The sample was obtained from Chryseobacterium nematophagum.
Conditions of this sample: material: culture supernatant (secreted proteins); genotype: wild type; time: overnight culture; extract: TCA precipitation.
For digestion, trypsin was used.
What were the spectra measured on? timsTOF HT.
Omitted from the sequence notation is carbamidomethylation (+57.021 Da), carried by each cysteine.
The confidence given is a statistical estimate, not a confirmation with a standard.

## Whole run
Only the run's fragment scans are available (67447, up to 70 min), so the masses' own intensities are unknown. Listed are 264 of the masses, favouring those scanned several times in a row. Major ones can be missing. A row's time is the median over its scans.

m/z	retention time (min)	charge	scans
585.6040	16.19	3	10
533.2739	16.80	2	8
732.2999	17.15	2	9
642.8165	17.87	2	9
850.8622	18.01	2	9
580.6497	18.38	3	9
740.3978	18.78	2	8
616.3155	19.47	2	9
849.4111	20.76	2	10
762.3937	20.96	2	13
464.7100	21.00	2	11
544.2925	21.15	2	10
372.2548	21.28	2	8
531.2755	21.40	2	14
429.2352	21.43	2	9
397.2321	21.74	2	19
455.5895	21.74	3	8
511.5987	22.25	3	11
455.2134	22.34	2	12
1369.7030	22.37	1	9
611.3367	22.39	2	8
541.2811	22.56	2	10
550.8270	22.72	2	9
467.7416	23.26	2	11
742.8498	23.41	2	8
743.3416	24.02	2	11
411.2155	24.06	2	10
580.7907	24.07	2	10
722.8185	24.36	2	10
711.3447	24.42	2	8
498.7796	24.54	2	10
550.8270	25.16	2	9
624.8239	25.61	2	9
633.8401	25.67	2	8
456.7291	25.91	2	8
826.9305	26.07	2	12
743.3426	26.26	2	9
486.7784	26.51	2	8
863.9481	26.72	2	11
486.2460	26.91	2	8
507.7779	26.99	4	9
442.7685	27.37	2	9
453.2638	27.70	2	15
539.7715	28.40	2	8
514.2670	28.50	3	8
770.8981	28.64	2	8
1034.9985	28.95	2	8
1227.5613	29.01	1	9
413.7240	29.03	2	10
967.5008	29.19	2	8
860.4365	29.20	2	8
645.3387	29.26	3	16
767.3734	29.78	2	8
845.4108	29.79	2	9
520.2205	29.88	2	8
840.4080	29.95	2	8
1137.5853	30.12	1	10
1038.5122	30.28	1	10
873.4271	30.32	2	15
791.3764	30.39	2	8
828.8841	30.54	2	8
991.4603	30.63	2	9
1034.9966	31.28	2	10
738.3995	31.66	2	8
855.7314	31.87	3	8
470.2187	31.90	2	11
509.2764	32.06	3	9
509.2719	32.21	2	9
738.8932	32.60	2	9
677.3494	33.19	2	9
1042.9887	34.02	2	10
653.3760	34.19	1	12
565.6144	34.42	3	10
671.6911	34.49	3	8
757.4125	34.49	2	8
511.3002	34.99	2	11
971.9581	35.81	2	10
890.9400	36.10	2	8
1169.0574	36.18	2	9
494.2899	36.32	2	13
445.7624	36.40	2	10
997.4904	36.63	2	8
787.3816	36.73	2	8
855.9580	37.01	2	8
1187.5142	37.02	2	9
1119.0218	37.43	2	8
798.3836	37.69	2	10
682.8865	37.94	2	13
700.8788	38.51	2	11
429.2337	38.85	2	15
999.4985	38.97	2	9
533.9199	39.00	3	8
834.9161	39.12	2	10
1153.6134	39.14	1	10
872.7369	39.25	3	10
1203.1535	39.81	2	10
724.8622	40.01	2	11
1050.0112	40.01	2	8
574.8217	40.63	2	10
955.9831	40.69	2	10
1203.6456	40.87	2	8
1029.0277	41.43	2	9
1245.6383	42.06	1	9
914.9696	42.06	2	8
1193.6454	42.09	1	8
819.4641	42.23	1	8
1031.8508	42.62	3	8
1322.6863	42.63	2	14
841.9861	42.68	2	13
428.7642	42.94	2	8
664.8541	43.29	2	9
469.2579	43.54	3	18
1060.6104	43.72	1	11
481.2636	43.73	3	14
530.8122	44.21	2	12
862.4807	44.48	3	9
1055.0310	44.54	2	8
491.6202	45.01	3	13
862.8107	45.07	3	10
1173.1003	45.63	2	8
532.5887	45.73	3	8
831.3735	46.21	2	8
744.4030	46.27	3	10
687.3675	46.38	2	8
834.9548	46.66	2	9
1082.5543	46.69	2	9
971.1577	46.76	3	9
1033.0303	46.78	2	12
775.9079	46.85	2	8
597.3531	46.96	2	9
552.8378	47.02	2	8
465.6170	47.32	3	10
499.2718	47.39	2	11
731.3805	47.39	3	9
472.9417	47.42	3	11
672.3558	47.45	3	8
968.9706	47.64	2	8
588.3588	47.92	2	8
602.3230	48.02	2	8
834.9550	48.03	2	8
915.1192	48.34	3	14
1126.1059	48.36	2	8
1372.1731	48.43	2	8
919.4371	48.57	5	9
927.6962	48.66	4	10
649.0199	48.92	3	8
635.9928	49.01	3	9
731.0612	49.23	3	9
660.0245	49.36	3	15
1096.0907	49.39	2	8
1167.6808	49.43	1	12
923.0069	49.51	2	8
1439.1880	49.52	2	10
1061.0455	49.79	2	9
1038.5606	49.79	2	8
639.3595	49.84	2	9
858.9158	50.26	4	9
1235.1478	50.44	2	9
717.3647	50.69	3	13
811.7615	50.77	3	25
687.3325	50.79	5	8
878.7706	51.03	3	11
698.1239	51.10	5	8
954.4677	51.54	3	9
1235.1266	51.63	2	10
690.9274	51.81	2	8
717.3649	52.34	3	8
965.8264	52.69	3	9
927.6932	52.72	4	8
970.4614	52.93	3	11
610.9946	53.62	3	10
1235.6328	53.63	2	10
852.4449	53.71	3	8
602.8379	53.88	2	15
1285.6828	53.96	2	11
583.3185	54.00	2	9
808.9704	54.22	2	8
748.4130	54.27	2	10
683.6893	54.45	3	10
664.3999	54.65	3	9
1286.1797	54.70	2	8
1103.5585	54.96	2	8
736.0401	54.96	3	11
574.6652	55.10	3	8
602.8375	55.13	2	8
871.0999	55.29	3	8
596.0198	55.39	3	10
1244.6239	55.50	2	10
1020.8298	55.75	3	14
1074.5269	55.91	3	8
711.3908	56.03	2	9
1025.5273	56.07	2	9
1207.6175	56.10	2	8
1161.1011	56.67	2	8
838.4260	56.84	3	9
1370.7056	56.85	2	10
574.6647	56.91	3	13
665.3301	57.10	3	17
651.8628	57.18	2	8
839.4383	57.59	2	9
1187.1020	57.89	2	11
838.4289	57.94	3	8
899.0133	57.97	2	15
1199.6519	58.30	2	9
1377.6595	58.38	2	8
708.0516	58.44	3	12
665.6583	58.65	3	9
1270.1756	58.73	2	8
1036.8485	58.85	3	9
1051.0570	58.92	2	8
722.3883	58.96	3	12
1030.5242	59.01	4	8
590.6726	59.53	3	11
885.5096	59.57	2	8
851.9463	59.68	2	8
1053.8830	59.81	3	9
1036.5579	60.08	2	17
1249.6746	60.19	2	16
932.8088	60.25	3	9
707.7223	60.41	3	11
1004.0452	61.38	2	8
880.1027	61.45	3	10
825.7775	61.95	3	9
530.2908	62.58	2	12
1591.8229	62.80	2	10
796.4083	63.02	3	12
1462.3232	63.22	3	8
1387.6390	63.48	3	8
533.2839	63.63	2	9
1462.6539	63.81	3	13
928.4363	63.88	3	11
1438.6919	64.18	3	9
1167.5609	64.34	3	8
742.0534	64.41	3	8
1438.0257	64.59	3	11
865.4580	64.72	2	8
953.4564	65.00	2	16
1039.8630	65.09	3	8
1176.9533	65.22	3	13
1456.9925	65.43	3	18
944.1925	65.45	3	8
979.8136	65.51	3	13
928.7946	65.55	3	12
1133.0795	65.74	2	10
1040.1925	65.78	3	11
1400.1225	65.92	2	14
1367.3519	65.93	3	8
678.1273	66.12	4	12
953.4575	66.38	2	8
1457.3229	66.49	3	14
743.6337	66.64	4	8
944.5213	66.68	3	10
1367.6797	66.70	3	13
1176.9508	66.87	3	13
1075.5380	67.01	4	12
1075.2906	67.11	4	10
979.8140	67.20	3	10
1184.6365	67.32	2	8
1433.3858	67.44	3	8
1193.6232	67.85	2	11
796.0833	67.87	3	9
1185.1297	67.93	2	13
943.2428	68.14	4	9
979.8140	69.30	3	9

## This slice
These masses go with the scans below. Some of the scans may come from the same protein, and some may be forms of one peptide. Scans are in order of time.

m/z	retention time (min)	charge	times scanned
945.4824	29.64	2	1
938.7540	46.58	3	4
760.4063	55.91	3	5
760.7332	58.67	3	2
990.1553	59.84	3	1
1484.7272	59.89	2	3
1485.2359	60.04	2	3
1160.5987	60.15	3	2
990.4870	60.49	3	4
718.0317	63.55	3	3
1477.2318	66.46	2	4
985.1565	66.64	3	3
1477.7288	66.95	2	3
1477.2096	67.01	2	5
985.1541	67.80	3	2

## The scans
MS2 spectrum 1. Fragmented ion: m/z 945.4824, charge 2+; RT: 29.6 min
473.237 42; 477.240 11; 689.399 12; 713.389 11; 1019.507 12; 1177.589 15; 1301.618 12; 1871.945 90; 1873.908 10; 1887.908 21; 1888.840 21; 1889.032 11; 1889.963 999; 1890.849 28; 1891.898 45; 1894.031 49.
Likeliest peptide: ELNKEVASNSELVQSSR
Posterior probability: 90%
Fragment assignments: 477.240: y4, 689.399: y6, 713.389: b6, 1019.507: y9, 1177.589: y11, 1889.963: parent

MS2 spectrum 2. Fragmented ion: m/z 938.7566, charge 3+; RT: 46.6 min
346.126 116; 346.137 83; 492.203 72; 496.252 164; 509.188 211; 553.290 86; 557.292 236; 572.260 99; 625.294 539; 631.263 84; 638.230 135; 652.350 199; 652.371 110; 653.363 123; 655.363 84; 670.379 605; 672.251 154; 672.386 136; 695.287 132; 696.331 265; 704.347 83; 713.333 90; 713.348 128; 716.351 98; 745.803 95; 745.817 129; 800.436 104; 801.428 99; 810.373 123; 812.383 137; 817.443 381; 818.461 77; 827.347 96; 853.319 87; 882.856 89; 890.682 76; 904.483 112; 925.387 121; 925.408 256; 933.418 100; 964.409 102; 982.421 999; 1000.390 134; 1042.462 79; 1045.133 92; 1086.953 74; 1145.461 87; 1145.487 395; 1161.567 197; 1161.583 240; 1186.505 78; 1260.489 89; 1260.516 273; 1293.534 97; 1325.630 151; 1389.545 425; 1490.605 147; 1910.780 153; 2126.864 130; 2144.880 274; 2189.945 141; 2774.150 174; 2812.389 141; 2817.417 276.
Likeliest peptide: LVTENIFSQEYTEDYGDNAESYAR
Posterior probability: 99%
Fragment assignments: 346.126: internal TED, 496.252: y4, 509.188: internal YTED, 557.292: b5, 625.294: y5, 652.371: b6-H2O, 653.363: b6-NH3, 670.379: b6, 695.287: y12^2, 696.331: y6, 745.803: y13^2, 810.373: y7, 817.443: b7, 827.347: y14^2, 882.856: y15-H2O^2, 904.483: b8, 925.408: y8, 964.409: y9-H2O, 982.421: y9, 1145.487: y10, 1161.583: b10, 1186.505: y20^2, 1260.516: y11, 1389.545: y12, 1490.605: y13, 1910.780: y16, 2126.864: y18-H2O, 2144.880: y18, 2189.945: b19

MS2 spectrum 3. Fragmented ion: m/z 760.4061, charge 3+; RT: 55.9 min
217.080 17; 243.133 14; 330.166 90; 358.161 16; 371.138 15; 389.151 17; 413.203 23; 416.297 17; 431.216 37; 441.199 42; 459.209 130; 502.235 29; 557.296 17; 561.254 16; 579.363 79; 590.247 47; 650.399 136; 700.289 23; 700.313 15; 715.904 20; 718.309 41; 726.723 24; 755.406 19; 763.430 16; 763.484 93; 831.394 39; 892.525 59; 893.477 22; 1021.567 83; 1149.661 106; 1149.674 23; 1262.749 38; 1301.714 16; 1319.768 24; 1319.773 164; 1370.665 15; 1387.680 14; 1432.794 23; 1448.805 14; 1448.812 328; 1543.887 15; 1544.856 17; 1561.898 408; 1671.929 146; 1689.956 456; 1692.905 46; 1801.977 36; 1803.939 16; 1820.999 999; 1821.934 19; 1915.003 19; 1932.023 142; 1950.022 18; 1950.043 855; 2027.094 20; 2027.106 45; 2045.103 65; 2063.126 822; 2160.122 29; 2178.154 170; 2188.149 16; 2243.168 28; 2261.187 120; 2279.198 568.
Likeliest peptide: TDLEMQIEGLKEELAYLRK
Posterior probability: 99%
Fragment assignments: 217.080: b2, 243.133: internal LE, 330.166: b3, 358.161: internal DLE, 371.138: internal EMQ-H2O, 389.151: internal EMQ, 416.297: y3, 431.216: a4, 441.199: b4-H2O, 459.209: b4, 502.235: internal LEMQ, 579.363: y4, 590.247: b5, 650.399: y5, 715.904: y12-H2O^2, 718.309: b6, 726.723: y18^3, 763.484: y6, 831.394: b7, 892.525: y7, 1021.567: y8, 1149.661: y9, 1262.749: y10, 1319.768: y11, 1370.665: b12-NH3, 1387.680: b12, 1448.812: y12, 1543.887: y13-H2O, 1561.898: y13, 1689.956: y14, 1820.999: y15, 1932.023: y16-H2O, 1950.043: y16, 2045.103: y17-H2O, 2063.126: y17, 2160.122: y18-H2O, 2178.154: y18, 2279.198: parent

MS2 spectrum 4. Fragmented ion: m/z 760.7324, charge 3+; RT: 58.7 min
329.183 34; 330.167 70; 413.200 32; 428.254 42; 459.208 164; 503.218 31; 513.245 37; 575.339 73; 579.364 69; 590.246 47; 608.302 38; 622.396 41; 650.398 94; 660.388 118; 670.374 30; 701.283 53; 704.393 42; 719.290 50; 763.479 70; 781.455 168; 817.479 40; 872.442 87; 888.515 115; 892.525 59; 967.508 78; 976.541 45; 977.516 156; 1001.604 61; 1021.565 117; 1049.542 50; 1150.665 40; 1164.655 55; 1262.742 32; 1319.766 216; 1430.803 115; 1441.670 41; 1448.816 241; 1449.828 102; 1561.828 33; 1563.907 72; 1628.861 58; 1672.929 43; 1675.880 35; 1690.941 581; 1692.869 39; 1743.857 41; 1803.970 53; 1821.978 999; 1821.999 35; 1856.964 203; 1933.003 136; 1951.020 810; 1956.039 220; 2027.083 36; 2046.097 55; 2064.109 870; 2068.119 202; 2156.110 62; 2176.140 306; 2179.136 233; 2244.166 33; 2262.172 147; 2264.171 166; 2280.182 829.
Compared with scan 3, the neutral mass is about 0.98 Da heavier. Shared peaks include scan 3's y4, y5, y6, y7, y8, y10, y11 and y12. Shifted by that mass: scan 3's b6 to 719.290, y14 to 1690.941, y15 to 1821.978, y16 to 1951.020, y17 to 2064.109.
Likeliest peptide: TDLEMQ[+0.9840]IEGLKEELAYLRK
Posterior probability: 99%
Fragment assignments: 330.167: b3, 459.208: b4, 503.218: internal LEMQ[+0.9840], 575.339: y9^2, 579.364: y4, 590.246: b5, 650.398: y5, 660.388: y11^2, 701.283: b6-H2O, 719.290: b6, 763.479: y6, 781.455: y13^2, 892.525: y7, 967.508: y16-NH3^2, 1021.565: y8, 1262.742: y10, 1319.766: y11, 1430.803: y12-H2O, 1448.816: y12, 1449.828: y12 13C, 1672.929: y14-H2O, 1690.941: y14, 1803.970: y15-H2O, 1821.978: y15, 1933.003: y16-H2O, 1951.020: y16, 2046.097: y17-H2O, 2064.109: y17, 2179.136: y18, 2280.182: parent

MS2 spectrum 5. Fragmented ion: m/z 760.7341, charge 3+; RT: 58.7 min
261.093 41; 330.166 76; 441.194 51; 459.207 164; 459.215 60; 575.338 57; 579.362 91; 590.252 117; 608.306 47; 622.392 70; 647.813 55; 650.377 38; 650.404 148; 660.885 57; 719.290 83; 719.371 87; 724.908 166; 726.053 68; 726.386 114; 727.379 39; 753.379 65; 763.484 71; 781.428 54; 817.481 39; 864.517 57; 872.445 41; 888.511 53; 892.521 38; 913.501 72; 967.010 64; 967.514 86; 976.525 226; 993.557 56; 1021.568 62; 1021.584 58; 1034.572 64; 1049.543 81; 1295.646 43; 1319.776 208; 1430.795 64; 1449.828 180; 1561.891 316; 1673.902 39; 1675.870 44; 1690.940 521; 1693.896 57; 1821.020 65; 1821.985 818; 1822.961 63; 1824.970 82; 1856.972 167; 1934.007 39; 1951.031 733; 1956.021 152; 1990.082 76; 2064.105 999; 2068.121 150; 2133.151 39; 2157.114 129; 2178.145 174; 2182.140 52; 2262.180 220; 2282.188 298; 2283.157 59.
The same precursor as scan 4 and at about the same time. The peaks in common include scan 4's y7, y8, y9^2, y11, y14, y15, y16 and y17.
Likeliest peptide: TDLEMQ[+0.9840]IEGLKEELAYLRK
Posterior probability: 95%
Fragment assignments: 330.166: b3, 441.194: b4-H2O, 459.207: b4, 575.338: y9^2, 579.362: y4, 590.252: b5, 650.404: y5, 719.290: b6, 724.908: y12^2, 763.484: y6, 892.521: y7, 967.010: y16-H2O^2, 967.514: y16-NH3^2, 1021.568: y8, 1319.776: y11, 1430.795: y12-H2O, 1561.891: y13, 1673.902: y14-NH3, 1690.940: y14, 1821.985: y15, 1934.007: y16-NH3, 1951.031: y16, 2064.105: y17

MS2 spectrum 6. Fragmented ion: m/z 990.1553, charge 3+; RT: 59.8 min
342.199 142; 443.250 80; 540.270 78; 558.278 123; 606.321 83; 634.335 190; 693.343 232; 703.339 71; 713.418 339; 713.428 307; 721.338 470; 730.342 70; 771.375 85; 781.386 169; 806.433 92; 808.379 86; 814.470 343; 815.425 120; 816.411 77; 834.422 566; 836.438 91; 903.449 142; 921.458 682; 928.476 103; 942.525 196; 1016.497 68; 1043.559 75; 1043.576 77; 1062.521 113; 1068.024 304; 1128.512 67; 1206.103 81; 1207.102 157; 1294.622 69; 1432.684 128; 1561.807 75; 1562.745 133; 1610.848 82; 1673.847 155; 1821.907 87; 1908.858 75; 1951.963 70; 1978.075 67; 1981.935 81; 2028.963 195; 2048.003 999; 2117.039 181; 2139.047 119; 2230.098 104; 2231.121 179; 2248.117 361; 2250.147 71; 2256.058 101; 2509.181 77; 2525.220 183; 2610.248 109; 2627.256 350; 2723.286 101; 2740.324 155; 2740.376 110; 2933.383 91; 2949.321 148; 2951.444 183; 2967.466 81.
Likeliest peptide: DILTDYLSPEFIQDM[+15.9949]QTQTPEQIVK
Posterior probability: 99%
Fragment assignments: 342.199: b3, 443.250: b4, 540.270: b5-H2O, 558.278: b5, 693.343: a6, 703.339: b6-H2O, 713.418: y6, 721.338: b6, 730.342: internal PEFIQD, 781.386: y13^2, 806.433: a7, 814.470: y7, 816.411: b7-H2O, 834.422: b7, 903.449: b8-H2O, 921.458: b8, 942.525: y8, 1043.576: y9, 1068.024: y18^2, 1206.103: y20^2, 1294.622: b11, 1610.848: y14-CH4SO, 1821.907: y15, 1908.858: b16-NH3, 2048.003: y17, 2117.039: y18-H2O, 2230.098: y19-H2O, 2231.121: y19-NH3, 2248.117: y19, 2256.058: b19, 2509.181: y21-NH3, 2610.248: y22-NH3, 2627.256: y22, 2723.286: b23, 2740.324: y23

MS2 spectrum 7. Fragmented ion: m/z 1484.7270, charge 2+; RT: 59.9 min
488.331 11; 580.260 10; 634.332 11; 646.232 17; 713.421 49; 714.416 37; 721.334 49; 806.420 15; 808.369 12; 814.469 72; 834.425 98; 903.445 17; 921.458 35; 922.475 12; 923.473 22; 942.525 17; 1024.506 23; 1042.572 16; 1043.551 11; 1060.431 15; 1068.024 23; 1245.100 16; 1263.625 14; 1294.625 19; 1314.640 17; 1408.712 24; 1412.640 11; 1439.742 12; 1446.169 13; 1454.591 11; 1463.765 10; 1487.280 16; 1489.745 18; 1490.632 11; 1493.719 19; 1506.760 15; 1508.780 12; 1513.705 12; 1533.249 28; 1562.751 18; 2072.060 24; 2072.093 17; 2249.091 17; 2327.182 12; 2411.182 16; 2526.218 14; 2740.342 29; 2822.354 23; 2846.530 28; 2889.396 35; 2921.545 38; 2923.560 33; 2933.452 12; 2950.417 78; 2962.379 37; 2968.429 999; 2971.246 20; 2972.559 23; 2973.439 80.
Same neutral mass as scan 6, at another charge and at about the same time. Shared peaks include scan 6's b7, b8, b11, y6, y7, y8, y18^2 and y23.
Likeliest peptide: DILTDYLSPEFIQDM[+15.9949]QTQTPEQIVK
Posterior probability: 90%
Fragment assignments: 713.421: y6, 814.469: y7, 834.425: b7, 903.445: b8-H2O, 921.458: b8, 942.525: y8, 1024.506: y17^2, 1068.024: y18^2, 1294.625: b11, 2411.182: y20, 2526.218: y21, 2740.342: y23, 2822.354: b24

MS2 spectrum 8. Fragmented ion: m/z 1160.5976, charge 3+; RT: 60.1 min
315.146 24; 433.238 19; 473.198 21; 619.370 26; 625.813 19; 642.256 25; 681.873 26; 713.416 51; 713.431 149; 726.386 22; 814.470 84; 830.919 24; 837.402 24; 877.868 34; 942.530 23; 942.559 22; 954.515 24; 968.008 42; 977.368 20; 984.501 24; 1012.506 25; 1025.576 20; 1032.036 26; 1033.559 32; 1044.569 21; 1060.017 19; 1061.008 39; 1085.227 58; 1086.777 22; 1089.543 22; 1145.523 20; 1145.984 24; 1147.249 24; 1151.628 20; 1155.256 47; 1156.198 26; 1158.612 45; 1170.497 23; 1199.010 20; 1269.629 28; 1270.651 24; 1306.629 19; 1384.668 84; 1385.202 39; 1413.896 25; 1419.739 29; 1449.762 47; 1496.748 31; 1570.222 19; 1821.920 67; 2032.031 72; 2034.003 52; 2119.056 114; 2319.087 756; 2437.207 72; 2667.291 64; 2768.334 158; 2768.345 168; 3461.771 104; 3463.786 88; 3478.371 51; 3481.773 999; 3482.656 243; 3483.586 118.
Against scan 6, the neutral mass is about 511.33 Da heavier. The peaks in common include that scan's y6, y7 and y8.
Likeliest peptide: INATKDILTDYLSPEFIQDMQTQTPEQIVK
Posterior probability: 90%
Fragment assignments: 713.416: y6, 814.470: y7, 942.530: y8, 968.008: b17^2, 1025.576: y9-H2O, 1032.036: b18^2, 1060.017: y18^2, 1089.543: b19^2, 1269.629: b22^2, 1821.920: b16, 2032.031: y17, 2119.056: y18, 2437.207: b21

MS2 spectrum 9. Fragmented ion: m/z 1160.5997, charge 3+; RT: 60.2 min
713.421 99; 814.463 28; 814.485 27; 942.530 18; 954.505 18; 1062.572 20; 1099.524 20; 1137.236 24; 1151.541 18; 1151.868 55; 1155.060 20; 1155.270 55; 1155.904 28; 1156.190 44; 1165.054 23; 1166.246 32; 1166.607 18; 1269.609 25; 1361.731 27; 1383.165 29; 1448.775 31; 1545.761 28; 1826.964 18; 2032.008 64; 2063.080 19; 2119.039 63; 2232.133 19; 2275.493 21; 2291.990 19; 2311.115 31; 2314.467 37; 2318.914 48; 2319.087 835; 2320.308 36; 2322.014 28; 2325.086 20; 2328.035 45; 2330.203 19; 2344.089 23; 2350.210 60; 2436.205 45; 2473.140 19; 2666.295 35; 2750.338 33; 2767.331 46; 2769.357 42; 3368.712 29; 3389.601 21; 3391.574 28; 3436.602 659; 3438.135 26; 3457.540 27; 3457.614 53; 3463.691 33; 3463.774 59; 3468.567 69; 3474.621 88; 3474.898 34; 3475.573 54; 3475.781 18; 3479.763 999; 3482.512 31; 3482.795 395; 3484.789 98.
The same precursor as scan 8 and at about the same time. Recurring here: that scan's b22^2, y6, y7, y8, y17 and y18.
Likeliest peptide: INATKDILTDYLSPEFIQDMQTQTPEQIVK
Posterior probability: 90%
Fragment assignments: 713.421: y6, 814.463: y7, 942.530: y8, 1155.060: b20^2, 1269.609: b22^2, 1361.731: b12, 1448.775: b13, 1545.761: y13, 2032.008: y17, 2063.080: b18, 2119.039: y18, 2232.133: y19, 2666.295: b23, 2750.338: b24-NH3, 2767.331: b24, 3479.763: parent

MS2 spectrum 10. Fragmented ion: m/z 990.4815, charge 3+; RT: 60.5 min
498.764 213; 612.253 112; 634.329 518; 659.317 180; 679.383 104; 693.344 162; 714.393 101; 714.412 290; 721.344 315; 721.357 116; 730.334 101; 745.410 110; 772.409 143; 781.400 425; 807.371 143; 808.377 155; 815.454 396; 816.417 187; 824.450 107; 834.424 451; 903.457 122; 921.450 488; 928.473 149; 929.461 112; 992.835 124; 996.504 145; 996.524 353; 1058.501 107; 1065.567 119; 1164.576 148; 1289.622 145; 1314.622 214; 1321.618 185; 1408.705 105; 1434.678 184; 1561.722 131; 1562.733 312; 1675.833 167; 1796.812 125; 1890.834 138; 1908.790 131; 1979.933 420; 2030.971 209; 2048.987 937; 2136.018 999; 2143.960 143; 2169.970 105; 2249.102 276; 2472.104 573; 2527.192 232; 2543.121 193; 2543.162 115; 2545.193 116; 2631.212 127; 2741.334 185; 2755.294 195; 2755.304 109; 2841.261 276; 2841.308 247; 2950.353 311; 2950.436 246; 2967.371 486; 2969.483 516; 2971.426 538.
Against scan 6, this peptide measures about 0.98 Da heavier. The peaks in common include that scan's b6, b7 and b8. Moved by the same mass: that scan's y6 to 714.412, y7 to 815.454, y17 to 2048.987, y19 to 2249.102, y23 to 2741.334.
Likeliest peptide: DILTDYLSPEFIQDM[+15.9949]QTQTPEQ[+0.9840]IVK
Posterior probability: 85%
Fragment assignments: 693.344: a6, 714.412: y6, 721.344: b6, 815.454: y7, 816.417: b7-H2O, 834.424: b7, 903.457: b8-H2O, 921.450: b8, 1314.622: y22^2, 1434.678: y12, 1562.733: y13, 1675.833: y14, 2030.971: y17-H2O, 2048.987: y17, 2136.018: y18, 2249.102: y19, 2527.192: y21, 2741.334: y23

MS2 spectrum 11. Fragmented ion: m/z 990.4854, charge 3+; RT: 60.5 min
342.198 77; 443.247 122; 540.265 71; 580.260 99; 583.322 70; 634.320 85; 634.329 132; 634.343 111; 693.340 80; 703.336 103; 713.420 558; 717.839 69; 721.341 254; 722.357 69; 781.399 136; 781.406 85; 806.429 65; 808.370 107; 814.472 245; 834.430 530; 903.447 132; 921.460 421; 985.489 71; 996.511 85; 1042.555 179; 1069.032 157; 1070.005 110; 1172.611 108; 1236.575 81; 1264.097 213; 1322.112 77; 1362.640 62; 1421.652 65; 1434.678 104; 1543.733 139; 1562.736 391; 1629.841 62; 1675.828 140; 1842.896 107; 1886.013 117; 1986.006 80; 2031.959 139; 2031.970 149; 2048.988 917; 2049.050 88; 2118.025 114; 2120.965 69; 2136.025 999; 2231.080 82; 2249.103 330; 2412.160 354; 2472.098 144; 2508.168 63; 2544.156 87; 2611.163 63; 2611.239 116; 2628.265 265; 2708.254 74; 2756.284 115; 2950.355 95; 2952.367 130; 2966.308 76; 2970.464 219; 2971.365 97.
Same precursor as scan 10 and at about the same time. A modification may sit on another residue here, which would move the fragments between the two sites. Recurring here: scan 10's b7, b8, y12, y13, y14, y17, y18 and y19.
Likeliest peptide: DILTDYLSPEFIQDM[+15.9949]Q[+0.9840]TQTPEQIVK
Posterior probability: 50%
Competing matches: DILTDYLSPEFIQDM[+15.9949]QTQ[+0.9840]TPEQIVK (45%)
The peaks do not settle the modification site.
Fragment assignments, assuming the first: 342.198: b3, 443.247: b4, 540.265: b5-H2O, 703.336: b6-H2O, 713.420: y6, 717.839: y12^2, 721.341: b6, 806.429: a7, 814.472: y7, 834.430: b7, 903.447: b8-H2O, 921.460: b8, 1172.611: y10, 1264.097: y21^2, 1362.640: y23-NH3^2, 1434.678: y12, 1562.736: y13, 1675.828: y14, 2031.959: y17-NH3, 2048.988: y17, 2118.025: y18-H2O, 2136.025: y18, 2231.080: y19-H2O, 2249.103: y19, 2412.160: y20, 2611.163: b22, 2611.239: y22-NH3, 2628.265: y22

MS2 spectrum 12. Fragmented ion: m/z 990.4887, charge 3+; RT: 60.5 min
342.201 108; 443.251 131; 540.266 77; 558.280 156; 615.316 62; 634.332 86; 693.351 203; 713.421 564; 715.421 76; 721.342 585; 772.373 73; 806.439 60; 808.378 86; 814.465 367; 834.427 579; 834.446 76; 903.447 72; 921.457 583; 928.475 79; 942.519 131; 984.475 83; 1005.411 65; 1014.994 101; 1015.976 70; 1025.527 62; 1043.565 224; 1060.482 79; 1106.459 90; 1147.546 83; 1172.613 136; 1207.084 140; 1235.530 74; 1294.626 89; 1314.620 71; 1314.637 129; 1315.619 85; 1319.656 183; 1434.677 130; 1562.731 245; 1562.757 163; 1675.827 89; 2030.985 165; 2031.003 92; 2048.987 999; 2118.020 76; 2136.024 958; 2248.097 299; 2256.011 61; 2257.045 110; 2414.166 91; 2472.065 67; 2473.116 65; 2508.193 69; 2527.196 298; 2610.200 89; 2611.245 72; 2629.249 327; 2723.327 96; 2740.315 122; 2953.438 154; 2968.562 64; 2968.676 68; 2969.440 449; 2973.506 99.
Same precursor as scan 10 and at about the same time. A modification may sit on another residue here, which would move the fragments between the two sites. Shared peaks include scan 10's b8, y12, y13, y14, y17, y18, y21 and y22^2.
Likeliest peptide: DILTDYLSPEFIQDM[+15.9949]Q[+0.9840]TQTPEQIVK
Posterior probability: 99%
Fragment assignments: 342.201: b3, 443.251: b4, 540.266: b5-H2O, 558.280: b5, 615.316: internal PEFIQ, 693.351: a6, 713.421: y6, 721.342: b6, 814.465: y7, 834.427: b7, 903.447: b8-H2O, 921.457: b8, 942.519: y8, 984.475: parent-H2O^3, 1015.976: y17-H2O^2, 1043.565: y9, 1147.546: b10, 1172.613: y10, 1294.626: b11, 1314.620: y22^2, 1319.656: y11, 1434.677: y12, 1562.731: y13, 1675.827: y14, 2030.985: y17-H2O, 2048.987: y17, 2118.020: y18-H2O, 2136.024: y18, 2257.045: b19, 2527.196: y21, 2610.200: y22-H2O, 2611.245: y22-NH3, 2723.327: y23-H2O, 2969.440: parent

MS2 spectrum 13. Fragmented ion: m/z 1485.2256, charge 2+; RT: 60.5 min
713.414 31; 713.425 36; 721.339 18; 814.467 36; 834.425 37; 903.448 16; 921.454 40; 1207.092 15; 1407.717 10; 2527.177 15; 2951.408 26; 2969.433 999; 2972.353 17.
Likeliest peptide: DILTDYLSPEFIQDM[+15.9949]QTQ[+0.9840]TPEQIVK
Posterior probability: 25%
Competing matches: DILTDYLSPEFIQDM[+15.9949]Q[+0.9840]TQTPEQIVK (25%); DILTDYLSPEFIQ[+0.9840]DM[+15.9949]QTQTPEQIVK (25%); DILTDYLSPEFIQDM[+15.9949]QTQTPEQIVK with an M+1 precursor (15%)
Fragment assignments, assuming the first: 713.414: y6, 721.339: b6, 814.467: y7, 834.425: b7, 903.448: b8-H2O, 921.454: b8, 1407.717: b12, 2527.177: y21, 2969.433: parent

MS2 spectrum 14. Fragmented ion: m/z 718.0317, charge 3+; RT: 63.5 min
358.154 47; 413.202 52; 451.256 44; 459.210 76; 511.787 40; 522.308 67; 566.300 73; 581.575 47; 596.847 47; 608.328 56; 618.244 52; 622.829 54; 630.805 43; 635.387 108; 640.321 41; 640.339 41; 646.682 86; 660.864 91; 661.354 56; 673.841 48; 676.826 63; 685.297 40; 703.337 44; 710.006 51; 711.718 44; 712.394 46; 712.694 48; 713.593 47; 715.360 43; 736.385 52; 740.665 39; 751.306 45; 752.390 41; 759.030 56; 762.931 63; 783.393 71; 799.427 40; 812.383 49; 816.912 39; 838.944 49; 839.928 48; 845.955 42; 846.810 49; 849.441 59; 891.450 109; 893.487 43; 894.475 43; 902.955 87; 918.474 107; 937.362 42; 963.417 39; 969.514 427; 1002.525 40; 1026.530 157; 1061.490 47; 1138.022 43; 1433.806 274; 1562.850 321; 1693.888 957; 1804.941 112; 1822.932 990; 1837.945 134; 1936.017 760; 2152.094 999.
Against scan 4, the neutral mass is about 128.10 Da lighter. Shared peaks include scan 4's b4. Moved by the same mass: that scan's y5 to 522.308 (y4 here), y6 to 635.387 (y5 here), y14 to 1562.850 (y13 here), y15 to 1693.888 (y14 here), y16 to 1822.932 (y15 here).
Likeliest peptide: TDLEMQ[+0.9840]IEGLKEELAYLR
Posterior probability: 95%
Fragment assignments: 459.210: b4, 522.308: y4, 635.387: y5, 660.864: y11^2, 1433.806: y12, 1562.850: y13, 1693.888: y14, 1822.932: y15, 1936.017: y16, 2152.094: parent

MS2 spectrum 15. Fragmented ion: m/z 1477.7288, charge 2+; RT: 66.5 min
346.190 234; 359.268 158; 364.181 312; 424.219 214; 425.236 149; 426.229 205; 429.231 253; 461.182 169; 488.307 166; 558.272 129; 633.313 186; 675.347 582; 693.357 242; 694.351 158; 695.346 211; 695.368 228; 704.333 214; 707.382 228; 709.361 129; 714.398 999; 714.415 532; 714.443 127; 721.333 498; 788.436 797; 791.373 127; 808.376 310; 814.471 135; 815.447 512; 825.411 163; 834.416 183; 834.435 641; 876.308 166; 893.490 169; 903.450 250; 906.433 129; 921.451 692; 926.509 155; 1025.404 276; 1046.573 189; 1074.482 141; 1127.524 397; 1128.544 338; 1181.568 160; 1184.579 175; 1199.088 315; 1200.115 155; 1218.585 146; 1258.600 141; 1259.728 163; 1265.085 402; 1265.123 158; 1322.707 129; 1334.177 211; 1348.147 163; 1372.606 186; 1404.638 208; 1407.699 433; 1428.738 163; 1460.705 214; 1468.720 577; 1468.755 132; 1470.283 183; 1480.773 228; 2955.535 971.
Likeliest peptide: DILTDYLSPEFIQDMQTQTPEQ[+0.9840]IVK with an M+1 precursor
Posterior probability: 85%
Fragment assignments: 359.268: y3, 364.181: internal YLS, 425.236: b4-H2O, 488.307: y4, 558.272: b5, 714.398: y6, 721.333: b6, 815.447: y7, 834.416: b7, 903.450: b8-H2O, 921.451: b8, 1407.699: b12, 1468.720: parent-NH3^2

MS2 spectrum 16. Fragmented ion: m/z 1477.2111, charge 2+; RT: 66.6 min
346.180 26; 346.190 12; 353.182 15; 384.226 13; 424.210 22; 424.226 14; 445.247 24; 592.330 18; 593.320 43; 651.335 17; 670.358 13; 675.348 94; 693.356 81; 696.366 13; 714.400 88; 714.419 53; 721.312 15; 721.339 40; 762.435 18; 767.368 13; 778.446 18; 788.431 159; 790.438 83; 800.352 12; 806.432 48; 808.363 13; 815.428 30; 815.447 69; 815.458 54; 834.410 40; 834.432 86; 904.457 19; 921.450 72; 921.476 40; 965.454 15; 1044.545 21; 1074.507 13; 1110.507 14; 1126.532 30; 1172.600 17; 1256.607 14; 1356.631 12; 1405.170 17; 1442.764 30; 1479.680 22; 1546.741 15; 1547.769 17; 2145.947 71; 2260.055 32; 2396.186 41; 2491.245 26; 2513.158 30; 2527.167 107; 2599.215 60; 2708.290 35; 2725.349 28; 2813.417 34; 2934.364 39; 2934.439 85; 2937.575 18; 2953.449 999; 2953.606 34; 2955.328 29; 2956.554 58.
Likeliest peptide: none found

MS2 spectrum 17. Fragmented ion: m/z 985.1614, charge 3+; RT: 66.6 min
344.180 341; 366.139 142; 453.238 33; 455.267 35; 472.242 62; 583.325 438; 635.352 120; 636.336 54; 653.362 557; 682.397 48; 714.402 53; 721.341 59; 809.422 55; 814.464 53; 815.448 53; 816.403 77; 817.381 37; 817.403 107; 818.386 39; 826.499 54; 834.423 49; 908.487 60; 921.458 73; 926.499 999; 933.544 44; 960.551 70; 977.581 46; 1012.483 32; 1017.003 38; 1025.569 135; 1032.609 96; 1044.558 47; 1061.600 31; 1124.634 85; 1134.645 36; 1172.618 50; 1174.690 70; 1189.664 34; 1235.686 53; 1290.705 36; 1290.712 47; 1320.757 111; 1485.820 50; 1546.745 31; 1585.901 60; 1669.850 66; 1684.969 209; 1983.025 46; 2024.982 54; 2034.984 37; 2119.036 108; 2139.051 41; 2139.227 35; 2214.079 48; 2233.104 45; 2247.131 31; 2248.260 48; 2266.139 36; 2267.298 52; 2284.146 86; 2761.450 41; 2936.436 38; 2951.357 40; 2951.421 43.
Likeliest peptide: unassigned

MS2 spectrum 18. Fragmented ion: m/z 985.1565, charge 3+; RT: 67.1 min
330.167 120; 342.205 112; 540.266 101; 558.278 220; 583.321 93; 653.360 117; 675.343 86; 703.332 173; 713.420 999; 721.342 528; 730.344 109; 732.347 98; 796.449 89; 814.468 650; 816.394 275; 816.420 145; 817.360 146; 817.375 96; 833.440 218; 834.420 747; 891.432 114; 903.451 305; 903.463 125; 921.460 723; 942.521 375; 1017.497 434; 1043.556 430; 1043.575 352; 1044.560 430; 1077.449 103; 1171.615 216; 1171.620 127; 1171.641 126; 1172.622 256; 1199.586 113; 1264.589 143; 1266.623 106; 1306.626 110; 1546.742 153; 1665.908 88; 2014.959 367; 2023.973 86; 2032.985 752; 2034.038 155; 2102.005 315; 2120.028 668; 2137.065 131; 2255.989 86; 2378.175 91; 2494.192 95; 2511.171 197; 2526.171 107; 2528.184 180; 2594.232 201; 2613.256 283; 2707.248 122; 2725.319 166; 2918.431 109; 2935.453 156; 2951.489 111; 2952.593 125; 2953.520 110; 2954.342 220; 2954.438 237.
Compared with scan 10, this peptide measures about 15.97 Da lighter. The peaks in common include that scan's b6, b7 and b8. Moved by the same mass, divided by the ion's charge: scan 10's y13 to 1546.742, y17 to 2032.985, y18 to 2120.028, y21 to 2511.171, y22^2 to 1306.626.
Likeliest peptide: DILTDYLSPEFIQ[+0.9840]DMQTQTPEQIVK
Posterior probability: 50%
Competing matches: DILTDYLSPEFIQDMQ[+0.9840]TQTPEQIVK (45%)
The peaks do not settle the modification site.
Fragment assignments, assuming the first: 330.167: internal LTD, 342.205: b3, 540.266: b5-H2O, 558.278: b5, 703.332: b6-H2O, 713.420: y6, 721.342: b6, 796.449: y7-H2O, 814.468: y7, 816.420: b7-H2O, 834.420: b7, 903.451: b8-H2O, 921.460: b8, 942.521: y8, 1043.575: y9, 1171.641: y10, 1306.626: y22^2, 1546.742: y13, 2014.959: y17-H2O, 2032.985: y17, 2102.005: y18-H2O, 2120.028: y18, 2378.175: y20-H2O, 2494.192: y21-NH3, 2511.171: y21, 2594.232: y22-H2O, 2725.319: y23

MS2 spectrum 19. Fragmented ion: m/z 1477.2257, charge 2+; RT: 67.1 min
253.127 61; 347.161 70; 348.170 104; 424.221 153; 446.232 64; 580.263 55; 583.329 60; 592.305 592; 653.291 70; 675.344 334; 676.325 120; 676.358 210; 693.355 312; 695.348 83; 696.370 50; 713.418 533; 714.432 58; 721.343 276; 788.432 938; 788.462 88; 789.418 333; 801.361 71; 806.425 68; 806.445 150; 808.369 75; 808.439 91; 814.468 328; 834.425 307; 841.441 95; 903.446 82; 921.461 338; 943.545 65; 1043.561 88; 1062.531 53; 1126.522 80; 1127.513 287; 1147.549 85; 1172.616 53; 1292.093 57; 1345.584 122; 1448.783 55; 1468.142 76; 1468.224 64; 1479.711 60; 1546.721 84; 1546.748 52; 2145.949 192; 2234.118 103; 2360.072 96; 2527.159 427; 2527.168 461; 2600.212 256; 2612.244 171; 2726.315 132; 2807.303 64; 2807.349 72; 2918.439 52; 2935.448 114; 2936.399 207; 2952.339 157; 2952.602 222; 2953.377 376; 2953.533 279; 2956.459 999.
Against scan 10, this peptide measures about 15.99 Da lighter. The peaks in common include that scan's b6, b7 and b8. Moved by the same mass: scan 10's y13 to 1546.748.
Likeliest peptide: DILTDYLSPEFIQDMQ[+0.9840]TQTPEQIVK
Posterior probability: 75%
Competing matches: DILTDYLSPEFIQDMQTQ[+0.9840]TPEQIVK (10%)
The peaks do not settle the modification site.
Fragment assignments, assuming the first: 713.418: y6, 721.343: b6, 806.425: a7, 814.468: y7, 834.425: b7, 903.446: b8-H2O, 921.461: b8, 1043.561: y9, 1147.549: b10, 1172.616: y10, 1468.224: parent-H2O^2, 1546.748: y13, 2612.244: y22, 2807.349: b24

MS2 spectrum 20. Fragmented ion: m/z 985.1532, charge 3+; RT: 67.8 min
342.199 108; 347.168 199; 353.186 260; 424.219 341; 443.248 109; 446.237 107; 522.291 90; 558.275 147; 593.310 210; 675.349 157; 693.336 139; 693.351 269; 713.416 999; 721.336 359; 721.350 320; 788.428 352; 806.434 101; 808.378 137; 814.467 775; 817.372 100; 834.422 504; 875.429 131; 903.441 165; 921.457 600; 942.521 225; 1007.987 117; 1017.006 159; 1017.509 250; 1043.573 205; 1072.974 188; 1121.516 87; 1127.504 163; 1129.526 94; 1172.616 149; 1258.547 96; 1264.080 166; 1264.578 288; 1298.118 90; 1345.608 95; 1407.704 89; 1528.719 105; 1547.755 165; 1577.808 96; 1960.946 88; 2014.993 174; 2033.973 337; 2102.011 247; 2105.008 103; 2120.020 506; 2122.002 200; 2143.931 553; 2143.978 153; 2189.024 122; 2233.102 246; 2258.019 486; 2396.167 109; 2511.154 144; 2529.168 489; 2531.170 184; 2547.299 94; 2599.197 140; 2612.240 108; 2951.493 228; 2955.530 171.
Compared with scan 10, this peptide measures about 15.98 Da lighter. The peaks in common include that scan's b6, b7 and b8. Moved by the same mass: that scan's y18 to 2120.020, y19 to 2233.102.
Likeliest peptide: DILTDYLSPEFIQDMQ[+0.9840]TQTPEQIVK
Posterior probability: 95%
Fragment assignments: 342.199: b3, 443.248: b4, 522.291: y9^2, 558.275: b5, 713.416: y6, 721.336: b6, 806.434: a7, 814.467: y7, 834.422: b7, 903.441: b8-H2O, 921.457: b8, 942.521: y8, 1007.987: y17-H2O^2, 1017.006: y17^2, 1017.509: y17^2 13C, 1043.573: y9, 1129.526: b10-H2O, 1172.616: y10, 1298.118: y22-NH3^2, 1407.704: b12, 1528.719: y13-H2O, 2014.993: y17-H2O, 2102.011: y18-H2O, 2120.020: y18, 2233.102: y19, 2396.167: y20, 2612.240: y22

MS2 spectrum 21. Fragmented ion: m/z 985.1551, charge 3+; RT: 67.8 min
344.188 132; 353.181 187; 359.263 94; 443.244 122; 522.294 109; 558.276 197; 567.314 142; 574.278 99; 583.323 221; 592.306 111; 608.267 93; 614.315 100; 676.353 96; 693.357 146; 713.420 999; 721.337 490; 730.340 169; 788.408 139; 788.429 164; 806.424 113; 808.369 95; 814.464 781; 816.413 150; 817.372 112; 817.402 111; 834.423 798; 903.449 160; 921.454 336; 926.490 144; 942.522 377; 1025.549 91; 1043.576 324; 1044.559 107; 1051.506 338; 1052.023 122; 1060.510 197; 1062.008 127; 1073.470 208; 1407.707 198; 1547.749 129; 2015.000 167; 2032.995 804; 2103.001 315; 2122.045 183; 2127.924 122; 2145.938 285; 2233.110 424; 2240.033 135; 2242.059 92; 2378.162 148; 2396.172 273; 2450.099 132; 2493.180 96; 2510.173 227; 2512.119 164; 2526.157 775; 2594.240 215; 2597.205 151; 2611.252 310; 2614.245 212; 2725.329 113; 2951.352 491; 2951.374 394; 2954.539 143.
Likeliest peptide: DILTDYLSPEFIQ[+0.9840]DMQTQTPEQIVK
Posterior probability: 50%
Competing matches: DILTDYLSPEFIQDMQ[+0.9840]TQTPEQIVK (45%)
The peaks do not settle the modification site.
Fragment assignments, assuming the first: 359.263: y3, 443.244: b4, 522.294: y9^2, 558.276: b5, 567.314: internal PEQIV, 713.420: y6, 721.337: b6, 806.424: a7, 814.464: y7, 816.413: b7-H2O, 834.423: b7, 903.449: b8-H2O, 921.454: b8, 942.522: y8, 1025.549: y9-H2O, 1043.576: y9, 1051.506: y18-H2O^2, 1060.510: y18^2, 1407.707: b12, 2015.000: y17-H2O, 2032.995: y17, 2103.001: y18-NH3, 2233.110: y19, 2378.162: y20-H2O, 2396.172: y20, 2450.099: b21-NH3, 2493.180: y21-H2O, 2594.240: y22-H2O, 2725.329: y23

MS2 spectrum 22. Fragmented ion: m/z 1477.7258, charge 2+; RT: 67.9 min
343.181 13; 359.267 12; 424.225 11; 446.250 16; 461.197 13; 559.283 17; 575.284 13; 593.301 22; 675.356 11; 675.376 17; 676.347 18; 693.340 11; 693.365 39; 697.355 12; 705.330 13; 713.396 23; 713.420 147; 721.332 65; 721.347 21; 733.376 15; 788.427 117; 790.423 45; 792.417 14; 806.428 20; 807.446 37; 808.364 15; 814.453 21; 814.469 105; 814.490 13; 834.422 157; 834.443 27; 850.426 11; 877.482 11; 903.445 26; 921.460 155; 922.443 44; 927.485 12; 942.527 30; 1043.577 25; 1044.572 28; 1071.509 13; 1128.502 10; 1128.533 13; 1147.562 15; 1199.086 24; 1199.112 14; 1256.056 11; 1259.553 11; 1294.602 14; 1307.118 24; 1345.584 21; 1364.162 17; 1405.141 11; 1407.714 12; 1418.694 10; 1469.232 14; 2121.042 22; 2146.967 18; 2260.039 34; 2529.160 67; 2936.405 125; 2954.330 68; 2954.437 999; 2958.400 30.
Against scan 20, this peptide measures about 1.00 Da heavier. Recurring here: that scan's b6, b7, b8, b12, y6, y7, y8 and y9. Shifted by that mass: that scan's y18 to 2121.042.
Likeliest peptide: DILTDYLSPEFIQ[+0.9840]DMQ[+0.9840]TQTPEQIVK
Posterior probability: 60%
Competing matches: DILTDYLSPEFIQDMQ[+0.9840]TQTPEQIVK with an M+1 precursor (35%)
Either deamidation, or the instrument picked a heavier isotope.
Fragment assignments, assuming the first: 359.267: y3, 713.420: y6, 721.347: b6, 806.428: a7, 814.469: y7, 834.422: b7, 903.445: b8-H2O, 921.460: b8, 942.527: y8, 1043.577: y9, 1044.572: y9 13C, 1147.562: b10, 1199.086: y20^2, 1294.602: b11, 1307.118: y22^2, 1407.714: b12, 1418.694: y12, 2121.042: y18, 2954.437: parent

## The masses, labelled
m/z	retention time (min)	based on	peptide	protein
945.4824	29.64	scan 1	ELNKEVASNSELVQSSR	KRT16 of Homo sapiens (or a close relative), a contaminant
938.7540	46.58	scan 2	LVTENIFSQEYTEDYGDNAESYAR	MACPF domain-containing protein (A0A3M7LDU7)
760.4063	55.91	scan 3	TDLEMQIEGLKEELAYLRK	KRT16 of Homo sapiens (or a close relative), a contaminant
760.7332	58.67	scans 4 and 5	TDLEMQ[+0.9840]IEGLKEELAYLRK	KRT16 of Homo sapiens (or a close relative), a contaminant
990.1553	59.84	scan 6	DILTDYLSPEFIQDM[+15.9949]QTQTPEQIVK	MACPF domain-containing protein (A0A3M7LDU7)
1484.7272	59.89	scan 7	DILTDYLSPEFIQDM[+15.9949]QTQTPEQIVK	MACPF domain-containing protein (A0A3M7LDU7)
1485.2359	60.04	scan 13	DILTDYLSPEFIQDM[+15.9949]QTQ[+0.9840]TPEQIVK (modification uncertain)	MACPF domain-containing protein (A0A3M7LDU7)
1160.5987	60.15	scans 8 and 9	INATKDILTDYLSPEFIQDMQTQTPEQIVK	MACPF domain-containing protein (A0A3M7LDU7)
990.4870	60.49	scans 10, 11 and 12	DILTDYLSPEFIQDM[+15.9949]Q[+0.9840]TQTPEQIVK	MACPF domain-containing protein (A0A3M7LDU7)
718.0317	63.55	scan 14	TDLEMQ[+0.9840]IEGLKEELAYLR	KRT16 of Homo sapiens (or a close relative), a contaminant
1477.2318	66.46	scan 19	DILTDYLSPEFIQDMQ[+0.9840]TQTPEQIVK (site uncertain)	MACPF domain-containing protein (A0A3M7LDU7)
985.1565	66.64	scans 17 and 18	DILTDYLSPEFIQ[+0.9840]DMQTQTPEQIVK (site uncertain)	MACPF domain-containing protein (A0A3M7LDU7)
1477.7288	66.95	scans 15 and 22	DILTDYLSPEFIQDMQTQTPEQ[+0.9840]IVK with an M+1 precursor	MACPF domain-containing protein (A0A3M7LDU7)
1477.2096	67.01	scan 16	no label	-
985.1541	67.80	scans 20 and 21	DILTDYLSPEFIQDMQ[+0.9840]TQTPEQIVK	MACPF domain-containing protein (A0A3M7LDU7)

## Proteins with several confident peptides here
- Scans 1, 3, 4, 5 and 14: 3 peptides of Keratin, type I cytoskeletal 16 (KRT16, P08779, Homo sapiens), a common contaminant. These scans cover residues 235-253 and 314-330 of its 473 residues.
- Scans 2, 6, 7, 8, 9, 10, 11, 12, 13, 15, 18, 19, 20, 21 and 22: 3 peptides of MACPF domain-containing protein (D1632_02700, A0A3M7LDU7). These scans cover residues 87-110 and 164-193 of its 460 residues.